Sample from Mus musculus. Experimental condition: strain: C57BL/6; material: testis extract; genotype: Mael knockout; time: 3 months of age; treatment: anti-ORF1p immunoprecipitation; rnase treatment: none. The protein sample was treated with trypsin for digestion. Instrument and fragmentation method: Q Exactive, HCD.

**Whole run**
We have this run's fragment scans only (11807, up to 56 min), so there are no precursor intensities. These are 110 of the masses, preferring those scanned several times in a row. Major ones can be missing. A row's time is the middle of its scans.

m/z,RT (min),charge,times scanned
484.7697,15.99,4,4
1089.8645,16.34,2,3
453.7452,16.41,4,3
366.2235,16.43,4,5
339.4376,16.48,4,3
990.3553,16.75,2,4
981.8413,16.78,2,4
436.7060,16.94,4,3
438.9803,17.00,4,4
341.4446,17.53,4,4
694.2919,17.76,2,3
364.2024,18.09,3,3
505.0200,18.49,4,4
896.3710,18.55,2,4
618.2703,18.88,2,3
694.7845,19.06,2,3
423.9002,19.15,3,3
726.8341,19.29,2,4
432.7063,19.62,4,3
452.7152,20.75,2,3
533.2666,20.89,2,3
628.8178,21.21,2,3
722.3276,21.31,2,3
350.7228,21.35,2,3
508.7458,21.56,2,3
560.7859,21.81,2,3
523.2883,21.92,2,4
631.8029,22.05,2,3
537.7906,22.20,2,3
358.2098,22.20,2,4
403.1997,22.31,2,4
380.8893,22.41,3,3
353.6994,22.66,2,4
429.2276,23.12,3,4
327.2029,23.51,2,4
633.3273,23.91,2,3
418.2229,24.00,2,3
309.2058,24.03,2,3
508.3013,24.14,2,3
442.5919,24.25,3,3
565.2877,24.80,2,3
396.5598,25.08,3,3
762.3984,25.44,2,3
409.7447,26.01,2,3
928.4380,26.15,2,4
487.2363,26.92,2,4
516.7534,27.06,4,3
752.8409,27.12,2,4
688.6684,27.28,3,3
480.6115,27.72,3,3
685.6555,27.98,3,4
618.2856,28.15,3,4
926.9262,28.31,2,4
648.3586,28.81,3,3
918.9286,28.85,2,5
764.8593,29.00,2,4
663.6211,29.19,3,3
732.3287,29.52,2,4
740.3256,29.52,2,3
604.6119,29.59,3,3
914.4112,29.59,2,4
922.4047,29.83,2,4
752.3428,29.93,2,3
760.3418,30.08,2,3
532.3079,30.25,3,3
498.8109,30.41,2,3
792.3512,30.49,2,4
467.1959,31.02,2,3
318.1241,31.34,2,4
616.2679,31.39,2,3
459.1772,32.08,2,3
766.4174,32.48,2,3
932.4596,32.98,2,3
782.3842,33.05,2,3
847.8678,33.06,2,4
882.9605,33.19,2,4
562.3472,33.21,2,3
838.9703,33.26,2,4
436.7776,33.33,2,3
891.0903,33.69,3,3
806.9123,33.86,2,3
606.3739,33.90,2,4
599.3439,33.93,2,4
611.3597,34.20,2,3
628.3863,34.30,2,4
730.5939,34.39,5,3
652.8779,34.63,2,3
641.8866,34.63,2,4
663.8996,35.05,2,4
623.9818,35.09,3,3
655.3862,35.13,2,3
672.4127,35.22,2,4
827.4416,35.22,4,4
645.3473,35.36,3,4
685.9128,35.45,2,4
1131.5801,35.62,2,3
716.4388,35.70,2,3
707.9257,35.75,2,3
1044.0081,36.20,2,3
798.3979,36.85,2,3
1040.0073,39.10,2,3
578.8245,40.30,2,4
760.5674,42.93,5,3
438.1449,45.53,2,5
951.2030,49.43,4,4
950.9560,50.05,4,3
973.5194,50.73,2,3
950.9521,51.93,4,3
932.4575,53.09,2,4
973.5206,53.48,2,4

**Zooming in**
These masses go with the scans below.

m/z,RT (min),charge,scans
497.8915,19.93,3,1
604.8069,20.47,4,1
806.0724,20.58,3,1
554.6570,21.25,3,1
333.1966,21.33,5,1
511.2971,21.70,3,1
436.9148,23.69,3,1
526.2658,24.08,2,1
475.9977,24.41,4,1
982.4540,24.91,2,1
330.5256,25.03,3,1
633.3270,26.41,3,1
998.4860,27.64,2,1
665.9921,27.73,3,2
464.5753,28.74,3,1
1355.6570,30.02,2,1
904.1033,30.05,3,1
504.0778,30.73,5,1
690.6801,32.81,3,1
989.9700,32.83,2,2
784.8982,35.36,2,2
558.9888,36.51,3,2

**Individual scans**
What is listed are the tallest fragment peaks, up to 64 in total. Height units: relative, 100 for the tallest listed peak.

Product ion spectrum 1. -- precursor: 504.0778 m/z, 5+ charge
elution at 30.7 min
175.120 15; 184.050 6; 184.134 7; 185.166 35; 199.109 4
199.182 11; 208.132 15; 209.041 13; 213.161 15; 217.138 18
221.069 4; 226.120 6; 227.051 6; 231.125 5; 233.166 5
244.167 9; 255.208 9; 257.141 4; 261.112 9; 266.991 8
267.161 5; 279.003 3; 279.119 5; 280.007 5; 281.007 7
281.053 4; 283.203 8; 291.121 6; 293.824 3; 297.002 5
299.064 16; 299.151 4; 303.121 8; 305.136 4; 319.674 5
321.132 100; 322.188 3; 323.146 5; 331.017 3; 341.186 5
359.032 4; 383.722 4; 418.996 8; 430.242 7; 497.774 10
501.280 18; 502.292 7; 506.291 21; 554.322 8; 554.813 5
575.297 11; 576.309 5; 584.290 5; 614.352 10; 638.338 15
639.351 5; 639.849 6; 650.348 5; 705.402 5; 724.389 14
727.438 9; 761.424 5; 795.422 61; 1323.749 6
Labelled peaks: y1 175.12, y6++ 319.67, b3 322.19, y7++ 383.72, y4 430.24, y9++ 497.77, y5 501.28, y10++ 554.32, b5 584.29, y6 638.34, b11++ 639.85, y13-H2O++ 724.39
Putative peptide: IAHFDLKPENIMLLDKHAASPR, probability 90%

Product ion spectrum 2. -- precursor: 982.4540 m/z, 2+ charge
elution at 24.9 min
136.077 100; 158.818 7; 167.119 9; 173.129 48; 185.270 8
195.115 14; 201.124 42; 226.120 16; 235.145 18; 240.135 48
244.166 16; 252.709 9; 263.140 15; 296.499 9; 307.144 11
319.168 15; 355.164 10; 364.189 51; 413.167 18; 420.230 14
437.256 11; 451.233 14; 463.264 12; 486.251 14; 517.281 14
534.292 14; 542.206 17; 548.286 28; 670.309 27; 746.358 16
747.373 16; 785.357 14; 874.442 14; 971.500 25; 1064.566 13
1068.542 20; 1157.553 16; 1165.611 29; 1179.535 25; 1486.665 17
Labelled peaks: imm Y 136.08, a2 173.13, b2 201.12, YV-CO internal 235.15, y2 244.17, YV internal 263.14, b3 364.19, PAED internal 413.17, b4 463.26, b5 534.29, y6-H2O 670.31, y7 785.36, b10 1179.54
Putative peptide: SLYVAEYHSEPAEDEKP, probability 90%

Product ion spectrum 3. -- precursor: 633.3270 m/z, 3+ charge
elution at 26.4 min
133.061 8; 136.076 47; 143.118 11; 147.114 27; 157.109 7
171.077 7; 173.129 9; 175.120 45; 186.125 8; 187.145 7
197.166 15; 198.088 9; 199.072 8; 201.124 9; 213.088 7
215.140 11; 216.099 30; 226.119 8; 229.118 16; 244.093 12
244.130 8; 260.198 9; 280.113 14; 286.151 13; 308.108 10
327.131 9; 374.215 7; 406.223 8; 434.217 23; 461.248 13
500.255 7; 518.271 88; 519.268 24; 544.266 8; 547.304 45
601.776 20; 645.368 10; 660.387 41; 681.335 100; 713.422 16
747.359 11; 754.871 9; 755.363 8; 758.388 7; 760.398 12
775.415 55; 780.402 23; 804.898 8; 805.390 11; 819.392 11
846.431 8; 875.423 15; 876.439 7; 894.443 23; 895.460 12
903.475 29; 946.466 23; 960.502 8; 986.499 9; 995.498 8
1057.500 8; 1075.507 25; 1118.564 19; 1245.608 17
Labelled peaks: imm Y 136.08, y1-H2O 157.11, y1 175.12, TN-H2O internal 198.09, LD-CO internal 201.12, TN internal 216.10, LD internal 229.12, DQ internal 244.09, y2-NH3 286.15, y3 374.22, a3 406.22, b3 434.22, y4 461.25, y5-H2O 500.26, y5 518.27, b4 547.30, b5 660.39, y6 681.34, b6-NH3 758.39, b6 775.42, y7 780.40, y8-H2O 876.44, y8 894.44, b7 903.48, b8-H2O 986.50, y9 995.50, b9 1118.56
Putative peptide: RNYILDQTNVYGSAQR, probability 99%

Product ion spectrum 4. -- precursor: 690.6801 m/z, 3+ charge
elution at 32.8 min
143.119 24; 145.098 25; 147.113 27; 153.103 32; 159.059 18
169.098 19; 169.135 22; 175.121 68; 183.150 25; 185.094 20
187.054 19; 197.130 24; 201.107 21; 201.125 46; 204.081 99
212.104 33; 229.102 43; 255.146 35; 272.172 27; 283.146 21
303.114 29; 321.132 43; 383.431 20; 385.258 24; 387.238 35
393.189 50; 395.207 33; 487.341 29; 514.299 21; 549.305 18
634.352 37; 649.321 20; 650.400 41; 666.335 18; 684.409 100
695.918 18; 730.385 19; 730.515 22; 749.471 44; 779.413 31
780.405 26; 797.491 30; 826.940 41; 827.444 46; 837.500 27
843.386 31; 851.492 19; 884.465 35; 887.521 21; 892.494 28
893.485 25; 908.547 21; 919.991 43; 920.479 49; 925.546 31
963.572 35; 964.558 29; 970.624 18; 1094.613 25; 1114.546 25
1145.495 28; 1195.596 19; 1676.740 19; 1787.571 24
Labelled peaks: y1 175.12, a2 204.08, y2-NH3 255.15, y2 272.17, b3 303.11, y3 385.26, y4 514.30, y6 684.41, y7 797.49, y14++ 826.94, y14++ M+1 827.44, b15++ 843.39, y15++ 884.47, y16++ 919.99, y8 925.55, b10 1145.50
Putative peptide: C(cam)AAN(deam)GRWVNDQLGIELPR, probability 65% or C(cam)AANGRWVN(deam)DQLGIELPR, probability 30%
Too few site-determining ions to place the modification firmly.

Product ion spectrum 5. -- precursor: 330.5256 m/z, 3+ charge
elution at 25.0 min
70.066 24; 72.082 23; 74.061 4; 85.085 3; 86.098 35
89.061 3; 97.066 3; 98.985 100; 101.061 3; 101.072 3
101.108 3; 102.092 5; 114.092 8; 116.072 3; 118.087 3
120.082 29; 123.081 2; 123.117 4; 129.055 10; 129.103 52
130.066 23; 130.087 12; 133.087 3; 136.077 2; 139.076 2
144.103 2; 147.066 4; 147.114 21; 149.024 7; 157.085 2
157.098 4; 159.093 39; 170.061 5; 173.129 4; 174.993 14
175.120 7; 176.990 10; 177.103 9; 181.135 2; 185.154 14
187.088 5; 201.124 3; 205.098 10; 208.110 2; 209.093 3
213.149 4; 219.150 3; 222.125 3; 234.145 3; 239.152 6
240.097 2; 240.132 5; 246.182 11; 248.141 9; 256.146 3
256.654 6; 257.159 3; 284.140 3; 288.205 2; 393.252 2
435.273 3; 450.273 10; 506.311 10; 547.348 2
Labelled peaks: imm P 70.07, imm V 72.08, y1++ 74.06, imm Q 101.07, a1 101.11, imm F 120.08, y1-H2O 129.10, y1-NH3 130.09, y1 147.11, imm W 159.09, b2-H2O 239.15, b2-NH3 240.13, y2 246.18, b2 257.16, y3 393.25, y4 450.27
Putative peptide: KQPWGFVK, probability 99%

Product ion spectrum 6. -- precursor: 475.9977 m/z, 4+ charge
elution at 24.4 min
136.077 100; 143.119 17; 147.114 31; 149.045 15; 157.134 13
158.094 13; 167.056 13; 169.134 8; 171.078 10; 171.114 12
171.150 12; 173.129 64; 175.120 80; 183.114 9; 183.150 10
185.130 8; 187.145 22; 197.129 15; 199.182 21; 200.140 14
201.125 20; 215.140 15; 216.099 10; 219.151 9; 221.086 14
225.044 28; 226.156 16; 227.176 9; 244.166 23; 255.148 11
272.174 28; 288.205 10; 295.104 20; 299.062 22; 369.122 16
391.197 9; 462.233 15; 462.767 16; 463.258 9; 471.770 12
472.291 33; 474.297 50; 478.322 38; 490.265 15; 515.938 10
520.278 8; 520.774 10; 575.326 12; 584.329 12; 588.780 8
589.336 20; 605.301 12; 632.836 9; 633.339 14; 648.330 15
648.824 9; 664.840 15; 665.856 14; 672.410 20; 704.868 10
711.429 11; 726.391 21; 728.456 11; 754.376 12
Labelled peaks: imm Y 136.08, y1-NH3 158.09, y1 175.12, y2 288.21, y8++ 462.77, y13+++ 515.94, y9++ 520.28, y9++ M+1 520.77, y10++ 584.33, y11++ 665.86
Putative peptide: (ac)-AELTNYKDAASNRHLR, probability 90%

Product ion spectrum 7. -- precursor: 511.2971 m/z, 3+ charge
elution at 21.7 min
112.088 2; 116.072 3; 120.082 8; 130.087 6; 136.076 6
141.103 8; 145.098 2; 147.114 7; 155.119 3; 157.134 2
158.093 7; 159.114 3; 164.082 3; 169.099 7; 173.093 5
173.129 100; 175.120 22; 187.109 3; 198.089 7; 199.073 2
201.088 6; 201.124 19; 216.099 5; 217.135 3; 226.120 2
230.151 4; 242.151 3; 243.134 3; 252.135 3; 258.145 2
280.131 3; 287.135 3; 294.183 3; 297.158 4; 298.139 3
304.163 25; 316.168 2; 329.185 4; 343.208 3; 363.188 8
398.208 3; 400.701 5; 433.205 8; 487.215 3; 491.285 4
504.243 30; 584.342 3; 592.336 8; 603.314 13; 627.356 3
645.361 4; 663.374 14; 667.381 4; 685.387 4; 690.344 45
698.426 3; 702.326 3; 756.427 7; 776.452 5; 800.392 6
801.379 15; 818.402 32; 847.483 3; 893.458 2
Labelled peaks: y1-NH3 130.09, y1 147.11, y3-H2O++ 173.09, y2-H2O 258.15, y3 363.19, y4 491.29, b6 584.34, y5 592.34, y6-H2O 645.36, y6 663.37, b7-H2O 667.38, b7 685.39, b8 756.43, y7 776.45, y8 847.48
Putative peptide: KLEAAATALATKSEK, probability 99%
Apparently also in the isolation window: SLQSVAEER (2+, m/z 509.76): y1 175.12, b2 201.12, y2 304.16, b3 329.19, y3 433.21, y4 504.24, y5 603.31, y6 690.34, y7 818.40

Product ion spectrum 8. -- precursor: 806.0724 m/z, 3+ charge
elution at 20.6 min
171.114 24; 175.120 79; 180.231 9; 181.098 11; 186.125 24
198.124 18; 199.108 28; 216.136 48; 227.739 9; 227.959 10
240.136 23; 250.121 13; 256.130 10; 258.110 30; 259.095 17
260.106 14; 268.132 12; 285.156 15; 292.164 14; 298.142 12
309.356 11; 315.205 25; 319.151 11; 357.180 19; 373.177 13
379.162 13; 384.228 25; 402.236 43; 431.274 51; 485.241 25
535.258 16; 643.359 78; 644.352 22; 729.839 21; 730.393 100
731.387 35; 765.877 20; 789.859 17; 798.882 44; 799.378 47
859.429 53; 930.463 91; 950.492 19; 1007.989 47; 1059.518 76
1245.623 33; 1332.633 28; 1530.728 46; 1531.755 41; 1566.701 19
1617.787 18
Labelled peaks: PT-CO internal 171.11, y1 175.12, PT-H2O internal 181.10, PT internal 199.11, y3++ 216.14, b3 315.21, y6-NH3++ 357.18, b4-H2O 384.23, b4 402.24, y3 431.27, PTAQS internal 485.24, y5 643.36, y6 730.39, y14++ 765.88, y7 859.43, y8 930.46, y19++ 1007.99, y9 1059.52, y11 1245.62, y12 1332.63, y14 1530.73, y15 1617.79
Putative peptide: VSKSPTAQSPTSSVEAESPDQKR, probability 99%

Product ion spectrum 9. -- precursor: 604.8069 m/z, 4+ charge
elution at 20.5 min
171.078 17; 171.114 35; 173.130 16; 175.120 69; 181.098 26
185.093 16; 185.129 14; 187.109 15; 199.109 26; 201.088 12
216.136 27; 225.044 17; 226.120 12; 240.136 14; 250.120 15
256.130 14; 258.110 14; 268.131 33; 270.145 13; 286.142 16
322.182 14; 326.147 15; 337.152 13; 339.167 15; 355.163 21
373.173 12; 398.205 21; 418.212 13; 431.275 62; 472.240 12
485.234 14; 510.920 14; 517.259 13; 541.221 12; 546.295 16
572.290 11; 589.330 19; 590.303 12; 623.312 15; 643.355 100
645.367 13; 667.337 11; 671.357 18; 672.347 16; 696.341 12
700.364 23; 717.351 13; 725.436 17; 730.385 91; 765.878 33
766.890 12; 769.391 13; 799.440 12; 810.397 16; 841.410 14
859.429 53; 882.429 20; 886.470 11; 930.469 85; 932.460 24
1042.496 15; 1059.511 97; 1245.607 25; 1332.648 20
Same neutral mass as scan 8, in a different charge state and at about the same time. Recurring here: that scan's y5, y6, y7, y8, y9, y11, y12 and y14++.
Labelled peaks: PT-CO internal 171.11, y1 175.12, PT-H2O internal 181.10, SP internal 185.09, b2 187.11, PT internal 199.11, EA internal 201.09, SK internal 216.14, SPT-H2O internal 268.13, PTA internal 270.15, SPT internal 286.14, y5++ 322.18, SPTS internal 373.17, PTAQ internal 398.21, y3 431.28, PTSSV internal 472.24, y14+++ 510.92, y11++ 623.31, y5 643.36, y13++ 717.35, y6 730.39, y14++ 765.88, b8 799.44, y7 859.43, b9 886.47, y8 930.47, y9-NH3 1042.50, y9 1059.51, y11 1245.61, y12 1332.65
Putative peptide: VSKSPTAQSPTSSVEAESPDQKR, probability 99%

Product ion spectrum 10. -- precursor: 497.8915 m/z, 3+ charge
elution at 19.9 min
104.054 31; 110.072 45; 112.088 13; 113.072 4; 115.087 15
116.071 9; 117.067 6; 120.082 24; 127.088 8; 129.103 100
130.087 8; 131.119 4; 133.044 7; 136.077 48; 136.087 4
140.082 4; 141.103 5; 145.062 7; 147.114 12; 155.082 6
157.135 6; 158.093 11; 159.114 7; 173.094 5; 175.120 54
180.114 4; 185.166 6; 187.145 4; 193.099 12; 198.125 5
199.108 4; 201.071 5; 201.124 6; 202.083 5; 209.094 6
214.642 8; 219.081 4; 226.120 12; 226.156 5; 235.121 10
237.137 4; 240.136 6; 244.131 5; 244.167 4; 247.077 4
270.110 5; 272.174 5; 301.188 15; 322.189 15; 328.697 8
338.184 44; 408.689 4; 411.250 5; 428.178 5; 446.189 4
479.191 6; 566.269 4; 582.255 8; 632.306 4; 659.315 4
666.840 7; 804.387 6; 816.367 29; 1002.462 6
Labelled peaks: imm M 104.05, imm H 110.07, imm R-NH3 112.09, imm Y 136.08, y1-NH3 158.09, y1 175.12, a2 219.08, b2 247.08, y2 338.18, y6++ 408.69, DDKS internal 446.19, PHED internal 479.19, y4 582.26, y6 816.37, y8 1002.46
Putative peptide: MDDKSVPHEDYR, probability 99%

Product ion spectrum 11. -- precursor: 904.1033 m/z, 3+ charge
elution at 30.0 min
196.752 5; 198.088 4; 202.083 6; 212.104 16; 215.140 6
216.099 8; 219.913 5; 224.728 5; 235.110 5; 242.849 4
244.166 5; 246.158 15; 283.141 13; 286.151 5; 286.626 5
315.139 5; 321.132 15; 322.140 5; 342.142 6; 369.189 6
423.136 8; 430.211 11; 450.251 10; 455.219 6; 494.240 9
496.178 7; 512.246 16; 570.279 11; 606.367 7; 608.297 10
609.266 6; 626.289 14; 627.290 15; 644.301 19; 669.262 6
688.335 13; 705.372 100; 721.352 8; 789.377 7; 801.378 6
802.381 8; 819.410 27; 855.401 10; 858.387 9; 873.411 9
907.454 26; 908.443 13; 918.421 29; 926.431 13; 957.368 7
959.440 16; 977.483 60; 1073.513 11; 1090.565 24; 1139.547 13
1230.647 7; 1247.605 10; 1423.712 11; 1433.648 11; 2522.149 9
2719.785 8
Labelled peaks: b3-H2O 198.09, SN internal 202.08, NP internal 212.10, TL internal 215.14, b3 216.10, FS internal 235.11, PNA internal 283.14, y2-NH3 286.15, b5-H2O 342.14, PNAF internal 430.21, y3 450.25, b7-H2O 512.25, b8-H2O 626.29, b8 644.30, y6-NH3 688.34, y6 705.37, y7-NH3 802.38, y7 819.41, b10 855.40, b11 926.43, y9 977.48, b12 1073.51, y10 1090.57, y12-H2O 1230.65
Putative peptide: GTGSGGLNPNAFSQSSGTLASNPGTFQR, probability 90%

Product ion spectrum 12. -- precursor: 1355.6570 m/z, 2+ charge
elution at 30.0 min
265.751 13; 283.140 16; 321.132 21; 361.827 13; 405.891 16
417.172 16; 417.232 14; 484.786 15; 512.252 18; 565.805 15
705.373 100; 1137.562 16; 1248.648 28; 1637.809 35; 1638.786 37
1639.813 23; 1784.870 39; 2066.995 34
Labelled peaks: PNA internal 283.14, b6 417.17, b7-H2O 512.25, y6 705.37, y12 1248.65, y16 1637.81, y17 1784.87, y20 2067.00
Putative peptide: GTGSGGLNPNAFSQSSGTLASNPGTFQR, probability 60% or other, probability 40%

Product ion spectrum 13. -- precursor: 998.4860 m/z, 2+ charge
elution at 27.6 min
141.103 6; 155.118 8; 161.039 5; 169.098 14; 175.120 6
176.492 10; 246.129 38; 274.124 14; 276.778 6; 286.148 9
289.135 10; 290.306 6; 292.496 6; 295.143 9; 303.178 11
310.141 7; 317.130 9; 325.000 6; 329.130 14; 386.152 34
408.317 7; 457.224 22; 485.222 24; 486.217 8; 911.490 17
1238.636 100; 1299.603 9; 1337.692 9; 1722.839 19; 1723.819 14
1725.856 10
Labelled peaks: PA-CO internal 141.10, PA internal 169.10, y1 175.12, a2 246.13, b2 274.12, y2 303.18, C(cam)GV internal 317.13, PAC(cam) internal 329.13, PAC(cam)G internal 386.15, PAC(cam)GV internal 485.22, y7 911.49, y10 1238.64, y11 1337.69, y15 1722.84
Putative peptide: C(cam)IPAC(cam)GVPTEPFQVHQR, probability 90%

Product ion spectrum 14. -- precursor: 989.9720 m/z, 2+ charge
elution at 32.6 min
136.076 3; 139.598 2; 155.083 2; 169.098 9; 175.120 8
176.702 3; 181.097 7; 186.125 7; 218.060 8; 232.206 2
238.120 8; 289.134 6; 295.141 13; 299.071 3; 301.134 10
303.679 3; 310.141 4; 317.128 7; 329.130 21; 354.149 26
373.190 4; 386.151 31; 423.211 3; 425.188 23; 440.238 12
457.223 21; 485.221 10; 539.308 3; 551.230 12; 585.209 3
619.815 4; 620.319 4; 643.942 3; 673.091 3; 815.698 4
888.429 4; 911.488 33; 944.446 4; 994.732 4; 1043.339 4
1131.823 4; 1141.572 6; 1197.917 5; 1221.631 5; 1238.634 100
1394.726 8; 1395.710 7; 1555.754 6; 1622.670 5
Against scan 13, this peptide measures about 17.03 Da lighter. Shared peaks include scan 13's y1, y7 and y10.
Labelled peaks: PA internal 169.10, y1 175.12, C(cam)G internal 218.06, C(cam)GV internal 317.13, PAC(cam) internal 329.13, b3 354.15, PFQ internal 373.19, PAC(cam)G internal 386.15, y3-NH3 423.21, b4 425.19, y3 440.24, PAC(cam)GV internal 485.22, y4 539.31, y10++ 619.82, y10++ M+1 620.32, y7 911.49, y9 1141.57, y10 1238.63, y12 1394.73
Putative peptide: C(pyrocam)IPAC(cam)GVPTEPFQVHQR, probability 70% or other, probability 30%

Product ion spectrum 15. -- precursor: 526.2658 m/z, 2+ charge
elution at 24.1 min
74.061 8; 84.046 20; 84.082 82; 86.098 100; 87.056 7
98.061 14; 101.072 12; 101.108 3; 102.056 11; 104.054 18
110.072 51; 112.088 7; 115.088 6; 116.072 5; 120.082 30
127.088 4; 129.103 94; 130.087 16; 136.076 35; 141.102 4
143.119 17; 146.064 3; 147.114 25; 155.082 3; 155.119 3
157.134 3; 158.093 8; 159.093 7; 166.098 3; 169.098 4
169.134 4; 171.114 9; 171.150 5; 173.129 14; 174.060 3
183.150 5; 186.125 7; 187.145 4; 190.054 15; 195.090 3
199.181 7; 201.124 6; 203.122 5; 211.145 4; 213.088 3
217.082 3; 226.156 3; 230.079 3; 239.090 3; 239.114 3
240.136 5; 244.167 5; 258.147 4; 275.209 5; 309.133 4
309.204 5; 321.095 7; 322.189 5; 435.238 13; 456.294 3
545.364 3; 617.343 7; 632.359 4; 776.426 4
Labelled peaks: imm E-H2O 84.05, imm K-NH3 84.08, imm L/I 86.10, imm K 101.11, imm E 102.06, imm M 104.05, y1-H2O 129.10, y1-NH3 130.09, y1 147.11, b1 190.05, y2 275.21, b2 321.10, y5 632.36
Putative peptide: (ac)-M(ox)MVEDIKK, probability 65% or (ac)-MM(ox)VEDIKK, probability 35%
Too few site-determining ions to place the modification firmly.

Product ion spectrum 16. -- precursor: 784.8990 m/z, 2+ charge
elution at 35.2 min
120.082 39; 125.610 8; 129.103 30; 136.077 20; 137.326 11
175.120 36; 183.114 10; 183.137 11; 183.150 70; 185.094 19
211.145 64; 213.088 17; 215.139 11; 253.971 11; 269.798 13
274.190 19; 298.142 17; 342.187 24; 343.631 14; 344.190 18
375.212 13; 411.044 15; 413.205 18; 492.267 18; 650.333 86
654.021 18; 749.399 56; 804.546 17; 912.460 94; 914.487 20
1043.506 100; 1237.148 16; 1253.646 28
Labelled peaks: imm Y 136.08, y1 175.12, b2-H2O 183.11, PL-CO internal 183.15, DP-CO internal 185.09, PL internal 211.15, DP internal 213.09, y2 274.19, b3-H2O 298.14, PLM internal 342.19, b4 413.21, y4 492.27, y6 650.33, y7 749.40, y8 912.46, y9 1043.51, y11 1253.65
Putative peptide: ISDPLMYVGTMSVR, probability 99%

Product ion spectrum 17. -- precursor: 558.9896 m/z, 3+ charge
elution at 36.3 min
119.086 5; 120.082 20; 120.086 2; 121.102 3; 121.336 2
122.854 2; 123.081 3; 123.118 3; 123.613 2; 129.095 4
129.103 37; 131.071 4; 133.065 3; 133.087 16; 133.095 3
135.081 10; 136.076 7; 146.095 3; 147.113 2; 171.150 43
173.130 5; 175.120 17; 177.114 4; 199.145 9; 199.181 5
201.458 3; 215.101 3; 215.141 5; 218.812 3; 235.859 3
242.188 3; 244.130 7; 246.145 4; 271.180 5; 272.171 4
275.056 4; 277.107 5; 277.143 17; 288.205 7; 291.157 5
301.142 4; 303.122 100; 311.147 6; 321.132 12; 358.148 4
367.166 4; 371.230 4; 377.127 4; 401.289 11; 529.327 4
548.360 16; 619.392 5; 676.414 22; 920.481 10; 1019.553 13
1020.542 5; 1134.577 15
Labelled peaks: imm F 120.08, a2 171.15, y1 175.12, b2 199.15, y2-NH3 271.18, y2 288.21, y3 401.29, y4 548.36, y5 619.39, y6 676.41, y8 920.48, y9 1019.55, y10 1134.58
Putative peptide: VVTLKDVEDGAFLLR, probability 99%

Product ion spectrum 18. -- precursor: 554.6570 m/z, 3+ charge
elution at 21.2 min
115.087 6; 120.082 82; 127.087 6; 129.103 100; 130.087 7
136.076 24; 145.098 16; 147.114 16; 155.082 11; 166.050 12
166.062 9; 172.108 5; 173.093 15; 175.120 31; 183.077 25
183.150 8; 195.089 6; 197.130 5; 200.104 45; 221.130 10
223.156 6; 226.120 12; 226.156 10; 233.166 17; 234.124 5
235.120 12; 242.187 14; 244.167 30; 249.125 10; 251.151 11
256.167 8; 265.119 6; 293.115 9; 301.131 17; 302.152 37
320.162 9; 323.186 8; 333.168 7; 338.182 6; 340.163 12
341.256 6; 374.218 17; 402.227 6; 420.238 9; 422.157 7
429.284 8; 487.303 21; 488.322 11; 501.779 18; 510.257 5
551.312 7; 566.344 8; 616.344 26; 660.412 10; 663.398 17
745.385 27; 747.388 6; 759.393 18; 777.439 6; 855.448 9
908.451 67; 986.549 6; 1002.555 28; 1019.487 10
Labelled peaks: imm F 120.08, y1-H2O 129.10, y1-NH3 130.09, a2 145.10, y1 147.11, b2-H2O 155.08, b2 173.09, y2-H2O 226.16, y2 244.17, b3-H2O 302.15, b3 320.16, HGK internal 323.19, PQN internal 340.16, IKV internal 341.26, PHGK internal 420.24, y4 429.28, y9++ 501.78, y10++ 551.31, y5 566.34, b6 660.41, y6 663.40, y7 777.44, y9 1002.56
Putative peptide: ATFIKVPQNPHGKPK, probability 99%
Apparently also in the isolation window: AQYEEIAQR (2+, m/z 554.28): y1 175.12, b2 200.10, y3 374.22, y4 487.30, y5 616.34, y6 745.39, y7 908.45

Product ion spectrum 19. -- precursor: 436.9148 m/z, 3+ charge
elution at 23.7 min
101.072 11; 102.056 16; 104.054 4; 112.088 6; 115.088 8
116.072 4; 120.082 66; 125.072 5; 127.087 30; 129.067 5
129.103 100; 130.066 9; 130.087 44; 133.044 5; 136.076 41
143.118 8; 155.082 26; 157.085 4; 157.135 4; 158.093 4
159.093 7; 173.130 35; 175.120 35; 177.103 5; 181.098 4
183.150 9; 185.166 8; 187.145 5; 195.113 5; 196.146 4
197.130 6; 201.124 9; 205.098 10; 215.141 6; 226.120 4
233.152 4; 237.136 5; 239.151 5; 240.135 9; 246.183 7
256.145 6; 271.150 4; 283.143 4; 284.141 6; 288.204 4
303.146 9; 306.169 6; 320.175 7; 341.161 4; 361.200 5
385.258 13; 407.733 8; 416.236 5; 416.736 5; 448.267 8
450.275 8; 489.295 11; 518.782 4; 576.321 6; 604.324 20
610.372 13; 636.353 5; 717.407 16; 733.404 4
Compared with scan 5, the neutral mass is about 319.17 Da heavier. The peaks in common include scan 5's y2 and y4. Moved by the same mass: scan 5's b2 to 576.32 (b4 here).
Labelled peaks: imm Q 101.07, imm R-NH3 112.09, imm F 120.08, y1-H2O 129.10, y1-NH3 130.09, imm Y 136.08, imm W 159.09, y3++ 197.13, y2 246.18, b2-NH3 303.15, b2 320.18, PWG internal 341.16, b3 448.27, y4 450.28, b4 576.32, y5 636.35, y6 733.40
Putative peptide: YRKQPWGFVK, probability 99%

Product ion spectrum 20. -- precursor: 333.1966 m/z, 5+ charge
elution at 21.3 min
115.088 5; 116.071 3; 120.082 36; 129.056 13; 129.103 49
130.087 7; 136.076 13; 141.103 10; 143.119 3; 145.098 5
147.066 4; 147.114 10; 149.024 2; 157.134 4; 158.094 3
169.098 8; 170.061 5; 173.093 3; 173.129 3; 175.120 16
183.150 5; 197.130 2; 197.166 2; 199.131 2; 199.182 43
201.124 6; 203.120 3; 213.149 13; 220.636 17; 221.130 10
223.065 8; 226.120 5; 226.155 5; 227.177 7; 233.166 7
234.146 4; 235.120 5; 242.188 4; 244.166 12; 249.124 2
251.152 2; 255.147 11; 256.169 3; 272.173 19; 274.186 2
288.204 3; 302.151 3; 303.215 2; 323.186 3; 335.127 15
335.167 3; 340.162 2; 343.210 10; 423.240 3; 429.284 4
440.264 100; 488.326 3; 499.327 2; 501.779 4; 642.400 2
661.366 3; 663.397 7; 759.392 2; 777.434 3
Same neutral mass as scan 18, in a different charge state and at about the same time. Shared peaks include that scan's b2, y1, y2, y4, y6, y7 and y9++.
Labelled peaks: imm F 120.08, y1-H2O 129.10, y1-NH3 130.09, a2 145.10, y1 147.11, b2 173.09, y2-H2O 226.16, y2 244.17, b3-H2O 302.15, y4 429.28, y9++ 501.78, b6-H2O 642.40, y6 663.40, y7 777.43
Putative peptide: ATFIKVPQNPHGKPK, probability 99%

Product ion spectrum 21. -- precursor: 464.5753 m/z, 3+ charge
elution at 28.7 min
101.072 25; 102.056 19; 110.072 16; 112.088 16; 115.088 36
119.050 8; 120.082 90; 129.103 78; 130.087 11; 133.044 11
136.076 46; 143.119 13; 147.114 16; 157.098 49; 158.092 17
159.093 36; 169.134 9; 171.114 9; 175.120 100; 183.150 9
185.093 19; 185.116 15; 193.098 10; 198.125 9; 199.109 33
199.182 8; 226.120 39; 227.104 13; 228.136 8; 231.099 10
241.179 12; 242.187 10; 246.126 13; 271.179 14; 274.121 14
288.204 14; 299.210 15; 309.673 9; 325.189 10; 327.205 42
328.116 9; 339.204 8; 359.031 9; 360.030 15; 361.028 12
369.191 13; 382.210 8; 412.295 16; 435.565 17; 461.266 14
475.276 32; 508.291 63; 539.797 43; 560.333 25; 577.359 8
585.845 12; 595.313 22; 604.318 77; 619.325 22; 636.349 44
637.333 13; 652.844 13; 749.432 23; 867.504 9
Labelled peaks: imm E 102.06, imm R-NH3 112.09, imm F 120.08, a2 157.10, y1-NH3 158.09, imm W 159.09, y1 175.12, b2 185.09, y10+++ 435.57, y3-NH3 461.27, y7++ 475.28, y8++ 539.80, y4-NH3 560.33, y4 577.36, y9-H2O++ 595.31, y9++ 604.32, y10++ 652.84
Putative peptide: SPEESWVVFRR, probability 99%

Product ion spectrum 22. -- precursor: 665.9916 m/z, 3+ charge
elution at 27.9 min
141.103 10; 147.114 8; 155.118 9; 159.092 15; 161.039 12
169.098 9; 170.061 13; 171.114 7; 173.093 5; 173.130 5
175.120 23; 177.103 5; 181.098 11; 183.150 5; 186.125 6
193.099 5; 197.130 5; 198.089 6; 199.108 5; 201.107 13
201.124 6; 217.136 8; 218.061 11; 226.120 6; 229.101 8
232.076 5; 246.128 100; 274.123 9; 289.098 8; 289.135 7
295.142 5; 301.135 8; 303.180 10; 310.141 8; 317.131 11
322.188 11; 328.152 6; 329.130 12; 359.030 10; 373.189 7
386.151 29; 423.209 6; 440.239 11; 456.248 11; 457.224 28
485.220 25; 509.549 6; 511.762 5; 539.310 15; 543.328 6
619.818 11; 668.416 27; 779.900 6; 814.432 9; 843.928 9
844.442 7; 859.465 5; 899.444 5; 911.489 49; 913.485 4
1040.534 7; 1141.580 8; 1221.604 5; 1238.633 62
Same neutral mass as scan 13, at another charge and at about the same time. Recurring here: scan 13's b2, y1, y2, y7 and y10.
Labelled peaks: PA-CO internal 141.10, PA internal 169.10, PT-CO internal 171.11, y1 175.12, PT-H2O internal 181.10, VP internal 197.13, PT internal 199.11, C(cam)G internal 218.06, AC(cam) internal 232.08, a2 246.13, b2 274.12, AC(cam)G internal 289.10, y2 303.18, PTE-H2O internal 310.14, C(cam)GV internal 317.13, PTE internal 328.15, PAC(cam) internal 329.13, PFQ internal 373.19, PAC(cam)G internal 386.15, y3-NH3 423.21, y3 440.24, y7++ 456.25, PAC(cam)GV internal 485.22, y8-H2O++ 511.76, y4 539.31, y10++ 619.82, y6 814.43, y7 911.49, y8 1040.53, y9 1141.58, y10-NH3 1221.60, y10 1238.63
Putative peptide: C(cam)IPAC(cam)GVPTEPFQVHQR, probability 99%

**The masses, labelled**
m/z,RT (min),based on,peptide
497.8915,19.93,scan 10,MDDKSVPHEDYR
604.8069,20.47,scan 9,VSKSPTAQSPTSSVEAESPDQKR
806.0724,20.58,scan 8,VSKSPTAQSPTSSVEAESPDQKR
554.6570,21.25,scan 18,ATFIKVPQNPHGKPK
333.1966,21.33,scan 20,ATFIKVPQNPHGKPK
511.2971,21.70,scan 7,KLEAAATALATKSEK
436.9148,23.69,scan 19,YRKQPWGFVK
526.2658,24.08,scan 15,(ac)-M(ox)MVEDIKK (site uncertain)
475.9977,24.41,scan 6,(ac)-AELTNYKDAASNRHLR
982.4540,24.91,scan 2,SLYVAEYHSEPAEDEKP
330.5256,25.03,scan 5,KQPWGFVK
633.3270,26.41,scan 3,RNYILDQTNVYGSAQR
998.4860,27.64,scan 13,C(cam)IPAC(cam)GVPTEPFQVHQR
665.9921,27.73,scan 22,C(cam)IPAC(cam)GVPTEPFQVHQR
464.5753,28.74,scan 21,SPEESWVVFRR
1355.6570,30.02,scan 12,GTGSGGLNPNAFSQSSGTLASNPGTFQR (uncertain)
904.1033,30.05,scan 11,GTGSGGLNPNAFSQSSGTLASNPGTFQR
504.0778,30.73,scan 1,IAHFDLKPENIMLLDKHAASPR
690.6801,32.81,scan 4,C(cam)AAN(deam)GRWVNDQLGIELPR (site uncertain)
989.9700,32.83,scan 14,C(pyrocam)IPAC(cam)GVPTEPFQVHQR (uncertain)
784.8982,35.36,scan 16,ISDPLMYVGTMSVR
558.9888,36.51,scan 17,VVTLKDVEDGAFLLR